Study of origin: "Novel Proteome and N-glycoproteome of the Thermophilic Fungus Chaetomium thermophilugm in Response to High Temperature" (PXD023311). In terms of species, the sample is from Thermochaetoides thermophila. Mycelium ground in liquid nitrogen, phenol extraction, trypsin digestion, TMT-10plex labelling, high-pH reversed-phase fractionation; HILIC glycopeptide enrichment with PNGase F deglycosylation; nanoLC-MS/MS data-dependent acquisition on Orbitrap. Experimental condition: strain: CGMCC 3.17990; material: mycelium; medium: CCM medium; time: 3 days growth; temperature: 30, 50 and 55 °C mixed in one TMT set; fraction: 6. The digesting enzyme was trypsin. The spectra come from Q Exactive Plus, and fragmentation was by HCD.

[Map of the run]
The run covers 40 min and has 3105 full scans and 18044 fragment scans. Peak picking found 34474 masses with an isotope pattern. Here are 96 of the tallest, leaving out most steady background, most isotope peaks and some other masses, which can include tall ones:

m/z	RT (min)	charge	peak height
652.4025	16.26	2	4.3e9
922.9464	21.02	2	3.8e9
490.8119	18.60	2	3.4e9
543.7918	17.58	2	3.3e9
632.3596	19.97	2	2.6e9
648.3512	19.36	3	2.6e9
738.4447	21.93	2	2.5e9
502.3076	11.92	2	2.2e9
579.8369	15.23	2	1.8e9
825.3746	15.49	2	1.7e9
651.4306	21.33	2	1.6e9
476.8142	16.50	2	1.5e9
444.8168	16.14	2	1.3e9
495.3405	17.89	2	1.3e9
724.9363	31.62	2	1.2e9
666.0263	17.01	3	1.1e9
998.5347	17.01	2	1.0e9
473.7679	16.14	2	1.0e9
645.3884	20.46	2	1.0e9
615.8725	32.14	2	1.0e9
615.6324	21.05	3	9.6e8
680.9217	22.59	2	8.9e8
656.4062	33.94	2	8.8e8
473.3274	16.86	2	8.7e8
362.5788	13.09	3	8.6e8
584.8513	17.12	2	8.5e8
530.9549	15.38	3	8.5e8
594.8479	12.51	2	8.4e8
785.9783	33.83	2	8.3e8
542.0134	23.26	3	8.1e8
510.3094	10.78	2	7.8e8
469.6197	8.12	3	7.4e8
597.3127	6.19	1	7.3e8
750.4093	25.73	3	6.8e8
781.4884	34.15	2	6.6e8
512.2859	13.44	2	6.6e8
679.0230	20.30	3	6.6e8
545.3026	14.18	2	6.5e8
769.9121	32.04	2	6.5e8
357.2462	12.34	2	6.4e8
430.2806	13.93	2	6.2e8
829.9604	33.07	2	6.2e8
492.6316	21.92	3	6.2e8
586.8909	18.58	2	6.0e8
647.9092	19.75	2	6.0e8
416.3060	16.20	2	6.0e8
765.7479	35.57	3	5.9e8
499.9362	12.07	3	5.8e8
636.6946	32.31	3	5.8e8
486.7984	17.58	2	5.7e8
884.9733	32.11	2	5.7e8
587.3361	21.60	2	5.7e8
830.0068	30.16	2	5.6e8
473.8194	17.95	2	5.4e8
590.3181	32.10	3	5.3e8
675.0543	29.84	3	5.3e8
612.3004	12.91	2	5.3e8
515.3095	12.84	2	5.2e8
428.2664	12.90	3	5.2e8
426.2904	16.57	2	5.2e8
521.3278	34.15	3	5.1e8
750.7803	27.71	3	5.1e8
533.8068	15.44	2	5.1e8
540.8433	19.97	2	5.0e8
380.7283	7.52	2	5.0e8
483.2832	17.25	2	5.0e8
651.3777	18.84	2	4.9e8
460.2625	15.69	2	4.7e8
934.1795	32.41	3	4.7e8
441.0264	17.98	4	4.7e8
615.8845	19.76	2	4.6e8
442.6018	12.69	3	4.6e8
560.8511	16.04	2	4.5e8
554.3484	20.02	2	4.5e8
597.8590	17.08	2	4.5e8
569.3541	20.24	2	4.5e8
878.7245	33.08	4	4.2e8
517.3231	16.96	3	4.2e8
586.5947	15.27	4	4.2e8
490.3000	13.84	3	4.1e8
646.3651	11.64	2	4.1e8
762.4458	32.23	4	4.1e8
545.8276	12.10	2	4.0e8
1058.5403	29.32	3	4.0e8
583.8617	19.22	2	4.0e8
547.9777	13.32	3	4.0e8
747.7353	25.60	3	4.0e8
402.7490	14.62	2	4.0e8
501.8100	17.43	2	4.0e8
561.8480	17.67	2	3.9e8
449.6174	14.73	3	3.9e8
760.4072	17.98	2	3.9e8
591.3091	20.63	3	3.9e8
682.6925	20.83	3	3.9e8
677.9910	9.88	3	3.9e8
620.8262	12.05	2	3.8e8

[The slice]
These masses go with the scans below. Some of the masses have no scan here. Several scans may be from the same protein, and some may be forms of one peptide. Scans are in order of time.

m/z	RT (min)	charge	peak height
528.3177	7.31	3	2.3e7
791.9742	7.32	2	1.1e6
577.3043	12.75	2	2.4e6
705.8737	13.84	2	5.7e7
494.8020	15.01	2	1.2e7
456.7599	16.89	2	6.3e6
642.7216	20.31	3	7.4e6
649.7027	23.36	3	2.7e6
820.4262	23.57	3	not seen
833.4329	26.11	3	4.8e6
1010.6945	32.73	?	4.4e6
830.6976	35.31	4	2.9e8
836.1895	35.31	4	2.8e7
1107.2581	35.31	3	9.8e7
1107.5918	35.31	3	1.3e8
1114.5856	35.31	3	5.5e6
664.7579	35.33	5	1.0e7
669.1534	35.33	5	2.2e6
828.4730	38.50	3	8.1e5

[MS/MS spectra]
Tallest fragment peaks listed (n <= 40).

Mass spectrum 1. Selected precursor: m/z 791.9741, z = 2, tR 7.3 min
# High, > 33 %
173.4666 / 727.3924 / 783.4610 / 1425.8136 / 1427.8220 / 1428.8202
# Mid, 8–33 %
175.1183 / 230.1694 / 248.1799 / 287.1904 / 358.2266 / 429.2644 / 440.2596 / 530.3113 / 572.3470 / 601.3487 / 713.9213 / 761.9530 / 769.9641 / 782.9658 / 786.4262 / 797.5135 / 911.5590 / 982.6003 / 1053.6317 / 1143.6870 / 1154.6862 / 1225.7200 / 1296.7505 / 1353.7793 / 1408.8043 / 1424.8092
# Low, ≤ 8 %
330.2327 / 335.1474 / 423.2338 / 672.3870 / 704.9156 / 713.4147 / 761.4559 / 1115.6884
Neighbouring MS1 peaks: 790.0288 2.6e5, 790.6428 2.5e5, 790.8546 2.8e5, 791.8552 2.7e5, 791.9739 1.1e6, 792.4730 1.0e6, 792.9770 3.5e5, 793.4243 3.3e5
Suggested sequence: (tmt)-GAATAANK(tmt)PPAR (99%)
Assignments:
y1 175.1183
y4 440.2596
y5 797.5135
y6 911.5590
y7 982.6003
y8 1053.6317
y9 1154.6862
y10 1225.7200
y11 1296.7505
b1 287.1904
b2 358.2266
b3 429.2644
b4 530.3113
b5 601.3487
b6 672.3870
b7 786.4262
b8 1143.6870
b8++ 572.3470
b11++ 704.9156
y4-NH3 423.2338
a2 330.2327
a8 1115.6884
p-H2O++ 782.9658
p-NH3++ 783.4610
intact tag 230.1694

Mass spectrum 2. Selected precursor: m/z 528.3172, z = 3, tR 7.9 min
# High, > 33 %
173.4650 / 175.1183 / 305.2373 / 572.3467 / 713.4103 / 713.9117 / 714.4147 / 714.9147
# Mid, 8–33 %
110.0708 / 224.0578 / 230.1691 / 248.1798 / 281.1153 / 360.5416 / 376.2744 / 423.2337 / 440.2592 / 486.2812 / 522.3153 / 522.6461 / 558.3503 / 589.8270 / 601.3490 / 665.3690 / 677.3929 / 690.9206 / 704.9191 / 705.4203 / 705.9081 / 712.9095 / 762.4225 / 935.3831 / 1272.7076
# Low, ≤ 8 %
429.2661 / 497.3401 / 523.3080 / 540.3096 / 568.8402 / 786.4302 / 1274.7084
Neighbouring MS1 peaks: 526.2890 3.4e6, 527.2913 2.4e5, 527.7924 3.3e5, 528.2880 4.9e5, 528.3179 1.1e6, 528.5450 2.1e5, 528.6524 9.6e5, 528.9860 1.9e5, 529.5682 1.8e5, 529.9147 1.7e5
The same neutral mass as scan 1, in a different charge state. The peaks in common include scan 1's b3, b5, b7, b8++, b11++, y1 and y4.
Suggested sequence: (tmt)-GAATAANK(tmt)PPAR (90%)
Assignments:
y1 175.1183
y4 440.2592
b3 429.2661
b5 601.3490
b7 786.4302
b8++ 572.3467
b11++ 704.9191
y4-NH3 423.2337
y9-H2O++ 568.8402
p-H2O+++ 522.3153
p-NH3+++ 522.6461
intact tag 230.1691
b11++ isotope 705.4203

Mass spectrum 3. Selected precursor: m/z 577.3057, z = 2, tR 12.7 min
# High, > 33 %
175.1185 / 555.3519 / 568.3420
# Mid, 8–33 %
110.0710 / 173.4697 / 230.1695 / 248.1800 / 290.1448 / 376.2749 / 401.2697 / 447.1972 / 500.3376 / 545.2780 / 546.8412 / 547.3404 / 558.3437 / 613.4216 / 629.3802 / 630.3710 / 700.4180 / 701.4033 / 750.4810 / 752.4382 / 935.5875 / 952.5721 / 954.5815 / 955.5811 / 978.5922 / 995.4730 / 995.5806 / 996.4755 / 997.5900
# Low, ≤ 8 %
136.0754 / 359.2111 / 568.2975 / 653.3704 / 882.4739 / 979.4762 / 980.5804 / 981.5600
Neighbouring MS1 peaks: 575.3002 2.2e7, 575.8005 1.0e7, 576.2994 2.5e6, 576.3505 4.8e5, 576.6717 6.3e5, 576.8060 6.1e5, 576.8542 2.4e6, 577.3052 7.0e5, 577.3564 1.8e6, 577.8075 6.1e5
Suggested sequence: (tmt)-EISAAYN(deam)R (99%)
Assignments:
y1 175.1185
y2 290.1448
b1 359.2111
b4 630.3710
b5 701.4033
b7 979.4762
p-H2O++ 568.2975
imm. Y 136.0754
intact tag 230.1695

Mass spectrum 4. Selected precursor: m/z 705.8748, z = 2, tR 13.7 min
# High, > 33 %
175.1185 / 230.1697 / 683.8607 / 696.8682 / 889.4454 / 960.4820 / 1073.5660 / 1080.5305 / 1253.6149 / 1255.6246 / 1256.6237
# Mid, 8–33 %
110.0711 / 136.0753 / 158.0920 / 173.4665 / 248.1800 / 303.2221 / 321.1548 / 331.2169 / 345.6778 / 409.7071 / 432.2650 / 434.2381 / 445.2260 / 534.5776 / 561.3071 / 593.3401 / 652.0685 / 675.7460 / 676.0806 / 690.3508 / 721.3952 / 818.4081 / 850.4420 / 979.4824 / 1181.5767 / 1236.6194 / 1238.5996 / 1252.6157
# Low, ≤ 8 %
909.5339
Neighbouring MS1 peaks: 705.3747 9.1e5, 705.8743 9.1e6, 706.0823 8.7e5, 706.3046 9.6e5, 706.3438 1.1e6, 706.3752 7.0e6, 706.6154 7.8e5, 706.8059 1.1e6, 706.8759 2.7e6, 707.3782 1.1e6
Suggested sequence: (tmt)-TTEEQAALYR (99%)
Assignments:
y1 175.1185
y5 593.3401
y6 721.3952
y7 850.4420
y8 979.4824
y9 1080.5305
b1 331.2169
b2 432.2650
b3 561.3071
b4 690.3508
b5 818.4081
b6 889.4454
b7 960.4820
b8 1073.5660
b9 1236.6194
y1-NH3 158.0920
y2-NH3 321.1548
y3-NH3 434.2381
a1 303.2221
p-H2O++ 696.8682
imm. Y 136.0753
intact tag 230.1697

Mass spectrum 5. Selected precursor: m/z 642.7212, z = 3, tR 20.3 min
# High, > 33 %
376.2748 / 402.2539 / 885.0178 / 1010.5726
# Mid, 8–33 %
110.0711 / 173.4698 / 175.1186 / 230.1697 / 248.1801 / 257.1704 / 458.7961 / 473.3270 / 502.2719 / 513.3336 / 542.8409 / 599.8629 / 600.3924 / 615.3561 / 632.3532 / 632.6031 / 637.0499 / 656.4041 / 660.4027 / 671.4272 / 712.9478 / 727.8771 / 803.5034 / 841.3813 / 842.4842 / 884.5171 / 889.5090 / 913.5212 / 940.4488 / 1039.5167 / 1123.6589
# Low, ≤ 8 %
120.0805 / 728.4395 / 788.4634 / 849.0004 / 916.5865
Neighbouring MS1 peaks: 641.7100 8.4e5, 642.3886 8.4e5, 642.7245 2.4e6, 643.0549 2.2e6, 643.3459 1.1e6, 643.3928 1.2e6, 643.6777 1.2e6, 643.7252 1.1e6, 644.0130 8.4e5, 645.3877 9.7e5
Suggested sequence: (tmt)-TK(tmt)DLPANLLQAQR (99%)
Assignments:
y1 175.1186
y4 502.2719
y5 615.3561
y6 728.4395
y7 842.4842
y8 913.5212
y9 1010.5726
y10 1123.6589
b3 803.5034
b3++ 402.2539
b4 916.5865
b4++ 458.7961
b6++ 542.8409
b7++ 599.8629
b8++ 656.4041
b9++ 712.9478
p-NH3+++ 637.0499
intact tag 230.1697

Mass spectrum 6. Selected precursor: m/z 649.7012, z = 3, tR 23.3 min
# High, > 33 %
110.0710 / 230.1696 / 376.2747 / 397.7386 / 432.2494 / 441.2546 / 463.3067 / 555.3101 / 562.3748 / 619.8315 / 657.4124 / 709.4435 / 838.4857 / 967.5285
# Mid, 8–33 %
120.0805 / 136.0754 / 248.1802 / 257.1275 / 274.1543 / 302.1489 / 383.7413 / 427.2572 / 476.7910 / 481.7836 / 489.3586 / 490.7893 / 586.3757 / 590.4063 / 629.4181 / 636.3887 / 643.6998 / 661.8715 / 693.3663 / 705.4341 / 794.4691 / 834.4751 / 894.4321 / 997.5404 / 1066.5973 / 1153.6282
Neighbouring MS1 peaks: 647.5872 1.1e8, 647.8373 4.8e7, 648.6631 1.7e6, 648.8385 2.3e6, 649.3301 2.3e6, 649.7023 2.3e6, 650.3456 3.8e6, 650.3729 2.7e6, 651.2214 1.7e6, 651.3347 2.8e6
Suggested sequence: (tmt)-SIVGAHSVEEFVSK(tmt) (99%)
Assignments:
y1 376.2747
y2 463.3067
y3 562.3748
y4 709.4435
y5 838.4857
y6 967.5285
y7 1066.5973
y8 1153.6282
b4 586.3757
b5 657.4124
b6 794.4691
b6++ 397.7386
b7++ 441.2546
b8++ 490.7893
b9++ 555.3101
b10++ 619.8315
b11++ 693.3663
b7-H2O++ 432.2494
b8-H2O++ 481.7836
a5 629.4181
p-H2O+++ 643.6998
imm. H 110.0710
imm. F 120.0805
intact tag 230.1696

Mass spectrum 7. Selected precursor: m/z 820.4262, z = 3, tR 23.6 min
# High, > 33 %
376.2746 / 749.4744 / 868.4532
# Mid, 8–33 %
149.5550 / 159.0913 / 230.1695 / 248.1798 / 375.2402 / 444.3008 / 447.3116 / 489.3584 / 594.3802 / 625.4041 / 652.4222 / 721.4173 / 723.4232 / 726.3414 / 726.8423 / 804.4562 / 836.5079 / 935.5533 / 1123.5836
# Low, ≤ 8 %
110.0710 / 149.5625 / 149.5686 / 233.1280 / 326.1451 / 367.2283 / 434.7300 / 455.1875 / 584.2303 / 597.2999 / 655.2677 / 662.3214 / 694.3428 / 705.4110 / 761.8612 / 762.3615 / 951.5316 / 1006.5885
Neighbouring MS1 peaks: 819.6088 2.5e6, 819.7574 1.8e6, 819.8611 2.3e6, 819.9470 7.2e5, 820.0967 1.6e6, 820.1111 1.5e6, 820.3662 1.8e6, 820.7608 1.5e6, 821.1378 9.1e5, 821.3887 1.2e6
Suggested sequence: (tmt)-HGPSLM(ox)PGGNEEAWPYIK(tmt) picked at isotope +2 (99%)
Assignments:
y1 376.2746
y2 489.3584
y3 652.4222
y4 749.4744
y4++ 375.2402
y5 935.5533
y6 1006.5885
b1 367.2283
b5 721.4173
b6 868.4532
b6++ 434.7300
b10++ 597.2999
b12++ 726.3414
b13++ 761.8612
b6-CH4SO 804.4562
internal PGGN 326.1451
internal PGGNE 455.1875
internal PGGNEE 584.2303
imm. H 110.0710
imm. W 159.0913
intact tag 230.1695
b12++ isotope 726.8423
b13++ isotope 762.3615

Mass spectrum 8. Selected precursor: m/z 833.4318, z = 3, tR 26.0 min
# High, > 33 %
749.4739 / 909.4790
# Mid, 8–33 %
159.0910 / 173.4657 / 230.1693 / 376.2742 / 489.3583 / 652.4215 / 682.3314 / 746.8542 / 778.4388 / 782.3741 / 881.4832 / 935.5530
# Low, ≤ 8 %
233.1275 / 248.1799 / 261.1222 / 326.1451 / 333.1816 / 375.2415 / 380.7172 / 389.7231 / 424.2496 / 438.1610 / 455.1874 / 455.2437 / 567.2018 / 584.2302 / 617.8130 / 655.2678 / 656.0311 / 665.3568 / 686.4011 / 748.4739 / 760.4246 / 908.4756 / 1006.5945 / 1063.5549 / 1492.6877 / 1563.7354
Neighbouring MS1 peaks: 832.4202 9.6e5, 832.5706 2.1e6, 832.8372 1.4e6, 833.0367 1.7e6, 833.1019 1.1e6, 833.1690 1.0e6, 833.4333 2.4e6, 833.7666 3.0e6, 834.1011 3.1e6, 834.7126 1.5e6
Suggested sequence: (tmt)-H(cam)GPSLMPGGNEEAWPYIK(tmt) (70%)
Assignments:
y1 376.2742
y2 489.3583
y3 652.4215
y4 749.4739
y4++ 375.2415
y5 935.5530
y6 1006.5945
b1 424.2496
b4 665.3568
b4++ 333.1816
b5 778.4388
b5++ 389.7231
b6 909.4790
b6++ 455.2437
b8 1063.5549
b10++ 617.8130
b11++ 682.3314
b12++ 746.8542
b13 1563.7354
b13++ 782.3741
b5-H2O 760.4246
b5-H2O++ 380.7172
a6 881.4832
internal PY-CO 233.1275
internal PY 261.1222
internal PGGN 326.1451
internal PGGNE 455.1874
internal PGGNEE 584.2302
imm. W 159.0910
intact tag 230.1693

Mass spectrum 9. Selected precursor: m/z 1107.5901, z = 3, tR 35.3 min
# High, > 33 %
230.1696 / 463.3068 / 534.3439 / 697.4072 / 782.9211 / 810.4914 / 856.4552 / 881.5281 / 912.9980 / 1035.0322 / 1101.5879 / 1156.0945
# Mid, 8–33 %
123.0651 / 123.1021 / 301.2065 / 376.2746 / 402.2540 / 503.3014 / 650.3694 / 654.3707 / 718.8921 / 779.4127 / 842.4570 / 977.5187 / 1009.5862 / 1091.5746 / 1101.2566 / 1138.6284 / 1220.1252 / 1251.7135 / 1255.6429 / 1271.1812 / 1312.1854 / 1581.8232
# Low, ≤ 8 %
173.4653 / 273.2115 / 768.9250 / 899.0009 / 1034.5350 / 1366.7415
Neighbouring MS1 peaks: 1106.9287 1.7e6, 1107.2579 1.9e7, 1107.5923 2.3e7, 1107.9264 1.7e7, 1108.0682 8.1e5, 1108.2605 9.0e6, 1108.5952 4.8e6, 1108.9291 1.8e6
Suggested sequence: (tmt)-ATTFEGNK(tmt)EQFLEDLEQALYASK(tmt) picked at isotope +1 (99%)
Assignments:
y1 376.2746
y2 463.3068
y3 534.3439
y4 697.4072
y5 810.4914
y6 881.5281
y7 1009.5862
y8 1138.6284
y9 1251.7135
y10 1366.7415
y18++ 1271.1812
b1 301.2065
b2 402.2540
b3 503.3014
b4 650.3694
b5 779.4127
b8++ 654.3707
b9++ 718.8921
b10++ 782.9211
b11++ 856.4552
b12++ 912.9980
b13++ 977.5187
b14++ 1035.0322
b15++ 1091.5746
b16++ 1156.0945
b17++ 1220.1252
b18++ 1255.6429
b19++ 1312.1854
a1 273.2115
p-H2O+++ 1101.2566
p-NH3+++ 1101.5879
intact tag 230.1696

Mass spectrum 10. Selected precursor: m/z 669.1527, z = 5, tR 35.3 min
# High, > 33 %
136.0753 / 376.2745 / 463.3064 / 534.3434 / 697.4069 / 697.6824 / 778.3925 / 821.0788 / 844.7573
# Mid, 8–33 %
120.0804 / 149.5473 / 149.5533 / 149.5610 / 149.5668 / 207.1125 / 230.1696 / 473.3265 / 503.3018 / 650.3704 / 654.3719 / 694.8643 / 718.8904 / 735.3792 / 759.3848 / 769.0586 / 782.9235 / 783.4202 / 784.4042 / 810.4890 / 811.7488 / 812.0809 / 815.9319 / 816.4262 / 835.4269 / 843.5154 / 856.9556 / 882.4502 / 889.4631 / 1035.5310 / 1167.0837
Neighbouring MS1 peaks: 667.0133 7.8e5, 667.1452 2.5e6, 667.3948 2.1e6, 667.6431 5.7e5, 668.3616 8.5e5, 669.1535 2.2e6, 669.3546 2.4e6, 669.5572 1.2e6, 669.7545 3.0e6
Suggested sequence: (tmt)-ATTFEGNK(tmt)EQFLEDLEQALYASK(tmt) + a sodium ion in place of a proton (+21.982 Da) (site open) (90%)
Assignments:
y1 376.2745
y2 463.3064
y3 534.3434
y4 697.4069
y5 810.4890
y10++ 694.8643
y11++ 759.3848
y12++ 815.9319
y13++ 889.4631
b3 503.3018
b4 650.3704
b8++ 654.3719
b9++ 718.8904
b10++ 782.9235
b16++ 1167.0837
imm. F 120.0804
imm. Y 136.0753
intact tag 230.1696
b10++ isotope 783.4202
y12++ isotope 816.4262

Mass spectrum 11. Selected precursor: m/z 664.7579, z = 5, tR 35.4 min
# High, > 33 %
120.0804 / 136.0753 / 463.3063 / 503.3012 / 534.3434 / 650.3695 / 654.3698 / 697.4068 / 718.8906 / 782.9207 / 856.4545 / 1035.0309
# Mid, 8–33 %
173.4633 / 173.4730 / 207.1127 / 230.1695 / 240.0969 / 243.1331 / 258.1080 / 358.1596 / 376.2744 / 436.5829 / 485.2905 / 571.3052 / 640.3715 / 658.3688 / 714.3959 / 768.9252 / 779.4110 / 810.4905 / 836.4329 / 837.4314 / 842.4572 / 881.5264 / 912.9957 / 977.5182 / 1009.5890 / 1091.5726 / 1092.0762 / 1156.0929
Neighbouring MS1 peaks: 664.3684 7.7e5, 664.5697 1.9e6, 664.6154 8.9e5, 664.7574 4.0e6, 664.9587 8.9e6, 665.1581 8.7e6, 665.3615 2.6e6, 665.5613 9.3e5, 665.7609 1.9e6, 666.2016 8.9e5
Relative to scan 10, this peptide measures about 21.97 Da lighter. The peaks in common include that scan's b8++, b9++, b10++, y1, y2, y3, y4 and y5. Moved by the same mass, divided by the ion's charge: scan 10's b16++ to 1156.0929.
Suggested sequence: (tmt)-ATTFEGNK(tmt)EQFLEDLEQALYASK(tmt) (99%)
Assignments:
y1 376.2744
y2 463.3063
y3 534.3434
y4 697.4068
y5 810.4905
y6 881.5264
y7 1009.5890
b3 503.3012
b4 650.3695
b5 779.4110
b6 836.4329
b8++ 654.3698
b9++ 718.8906
b10++ 782.9207
b11++ 856.4545
b12++ 912.9957
b13++ 977.5182
b14++ 1035.0309
b15++ 1091.5726
b16++ 1156.0929
b3-H2O 485.2905
internal EQ-H2O 240.0969
internal LE 243.1331
internal EQ 258.1080
internal LED 358.1596
internal EGNK(tmt) 658.3688
imm. F 120.0804
imm. Y 136.0753
intact tag 230.1695
b15++ isotope 1092.0762

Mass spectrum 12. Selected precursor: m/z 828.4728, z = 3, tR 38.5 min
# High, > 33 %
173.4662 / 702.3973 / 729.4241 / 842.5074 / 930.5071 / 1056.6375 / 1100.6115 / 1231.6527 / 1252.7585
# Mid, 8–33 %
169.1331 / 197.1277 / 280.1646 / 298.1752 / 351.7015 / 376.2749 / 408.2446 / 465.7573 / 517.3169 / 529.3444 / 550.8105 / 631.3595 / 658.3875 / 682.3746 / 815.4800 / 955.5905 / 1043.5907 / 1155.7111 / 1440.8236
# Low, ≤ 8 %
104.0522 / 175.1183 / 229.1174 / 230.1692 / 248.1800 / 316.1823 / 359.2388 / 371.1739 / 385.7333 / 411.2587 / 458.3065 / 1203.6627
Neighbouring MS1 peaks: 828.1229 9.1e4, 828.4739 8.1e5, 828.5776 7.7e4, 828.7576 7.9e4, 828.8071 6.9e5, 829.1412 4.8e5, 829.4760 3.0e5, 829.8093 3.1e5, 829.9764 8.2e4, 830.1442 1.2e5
Suggested sequence: (tmt)-TSVNALDLGMPVTLIAEAVLAR (99%)
Assignments:
y1 175.1183
y3 359.2388
y4 458.3065
y5 529.3444
y6 658.3875
y7 729.4241
y8 842.5074
y9 955.5905
y10 1056.6375
y11 1155.7111
y12 1252.7585
y14 1440.8236
b3 517.3169
b4 631.3595
b5 702.3973
b6 815.4800
b7 930.5071
b8 1043.5907
b9 1100.6115
b10 1231.6527
a10 1203.6627
internal PV-CO 169.1331
internal PV 197.1277
internal LD 229.1174
internal PVT-H2O 280.1646
internal PVT 298.1752
internal PVTL 411.2587
imm. M 104.0522
intact tag 230.1692

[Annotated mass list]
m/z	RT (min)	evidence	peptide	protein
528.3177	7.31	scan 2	(tmt)-GAATAANK(tmt)PPAR	Peroxisomal hydratase-dehydrogenase-epimerase (G0S3V4)
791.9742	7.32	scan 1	(tmt)-GAATAANK(tmt)PPAR	Peroxisomal hydratase-dehydrogenase-epimerase (G0S3V4)
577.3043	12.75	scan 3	(tmt)-EISAAYN(deam)R	6-phosphogluconate dehydrogenase, decarboxylating (G0SEZ8)
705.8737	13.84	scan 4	(tmt)-TTEEQAALYR	Peroxisomal hydratase-dehydrogenase-epimerase (G0S3V4)
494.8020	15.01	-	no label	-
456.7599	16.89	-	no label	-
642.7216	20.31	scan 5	(tmt)-TK(tmt)DLPANLLQAQR	6-phosphogluconate dehydrogenase, decarboxylating (G0SEZ8)
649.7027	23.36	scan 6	(tmt)-SIVGAHSVEEFVSK(tmt)	6-phosphogluconate dehydrogenase, decarboxylating (G0SEZ8)
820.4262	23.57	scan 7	(tmt)-HGPSLM(ox)PGGNEEAWPYIK(tmt) picked at isotope +2	6-phosphogluconate dehydrogenase, decarboxylating (G0SEZ8)
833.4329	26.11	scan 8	(tmt)-H(cam)GPSLMPGGNEEAWPYIK(tmt) (uncertain)	6-phosphogluconate dehydrogenase, decarboxylating (G0SEZ8), if the peptide is right
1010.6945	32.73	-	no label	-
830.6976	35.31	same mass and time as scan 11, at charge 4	(tmt)-ATTFEGNK(tmt)EQFLEDLEQALYASK(tmt)	6-phosphogluconate dehydrogenase, decarboxylating (G0SEZ8)
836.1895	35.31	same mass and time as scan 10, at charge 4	(tmt)-ATTFEGNK(tmt)EQFLEDLEQALYASK(tmt) and a sodium ion in place of a proton (+21.982 Da), position not fixed by the fragments	6-phosphogluconate dehydrogenase, decarboxylating (G0SEZ8)
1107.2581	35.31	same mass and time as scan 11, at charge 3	(tmt)-ATTFEGNK(tmt)EQFLEDLEQALYASK(tmt)	6-phosphogluconate dehydrogenase, decarboxylating (G0SEZ8)
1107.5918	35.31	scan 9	(tmt)-ATTFEGNK(tmt)EQFLEDLEQALYASK(tmt) picked at isotope +1	6-phosphogluconate dehydrogenase, decarboxylating (G0SEZ8)
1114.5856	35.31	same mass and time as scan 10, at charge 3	(tmt)-ATTFEGNK(tmt)EQFLEDLEQALYASK(tmt) with a sodium ion in place of a proton (+21.982 Da) (unlocalised)	6-phosphogluconate dehydrogenase, decarboxylating (G0SEZ8)
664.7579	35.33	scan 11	(tmt)-ATTFEGNK(tmt)EQFLEDLEQALYASK(tmt)	6-phosphogluconate dehydrogenase, decarboxylating (G0SEZ8)
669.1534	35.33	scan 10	(tmt)-ATTFEGNK(tmt)EQFLEDLEQALYASK(tmt) and a sodium ion in place of a proton (+21.982 Da), position not fixed by the fragments	6-phosphogluconate dehydrogenase, decarboxylating (G0SEZ8)
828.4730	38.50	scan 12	(tmt)-TSVNALDLGMPVTLIAEAVLAR	6-phosphogluconate dehydrogenase, decarboxylating (G0SEZ8)

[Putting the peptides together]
- Scans 1, 2 and 4: 2 peptides of Peroxisomal hydratase-dehydrogenase-epimerase (CTHT_0039010, G0S3V4, Chaetomium thermophilum). These scans cover residues 766-777 and 787-796 of its 892 residues.
- Scans 3, 5, 6, 7, 9, 10, 11 and 12: 6 peptides of 6-phosphogluconate dehydrogenase, decarboxylating (CTHT_0060270, G0SEZ8, Chaetomium thermophilum). These scans cover residues 89-102, 175-192, 304-325, 347-369, 413-420 and 473-485 of its 528 residues. Scan 8 may belong here too.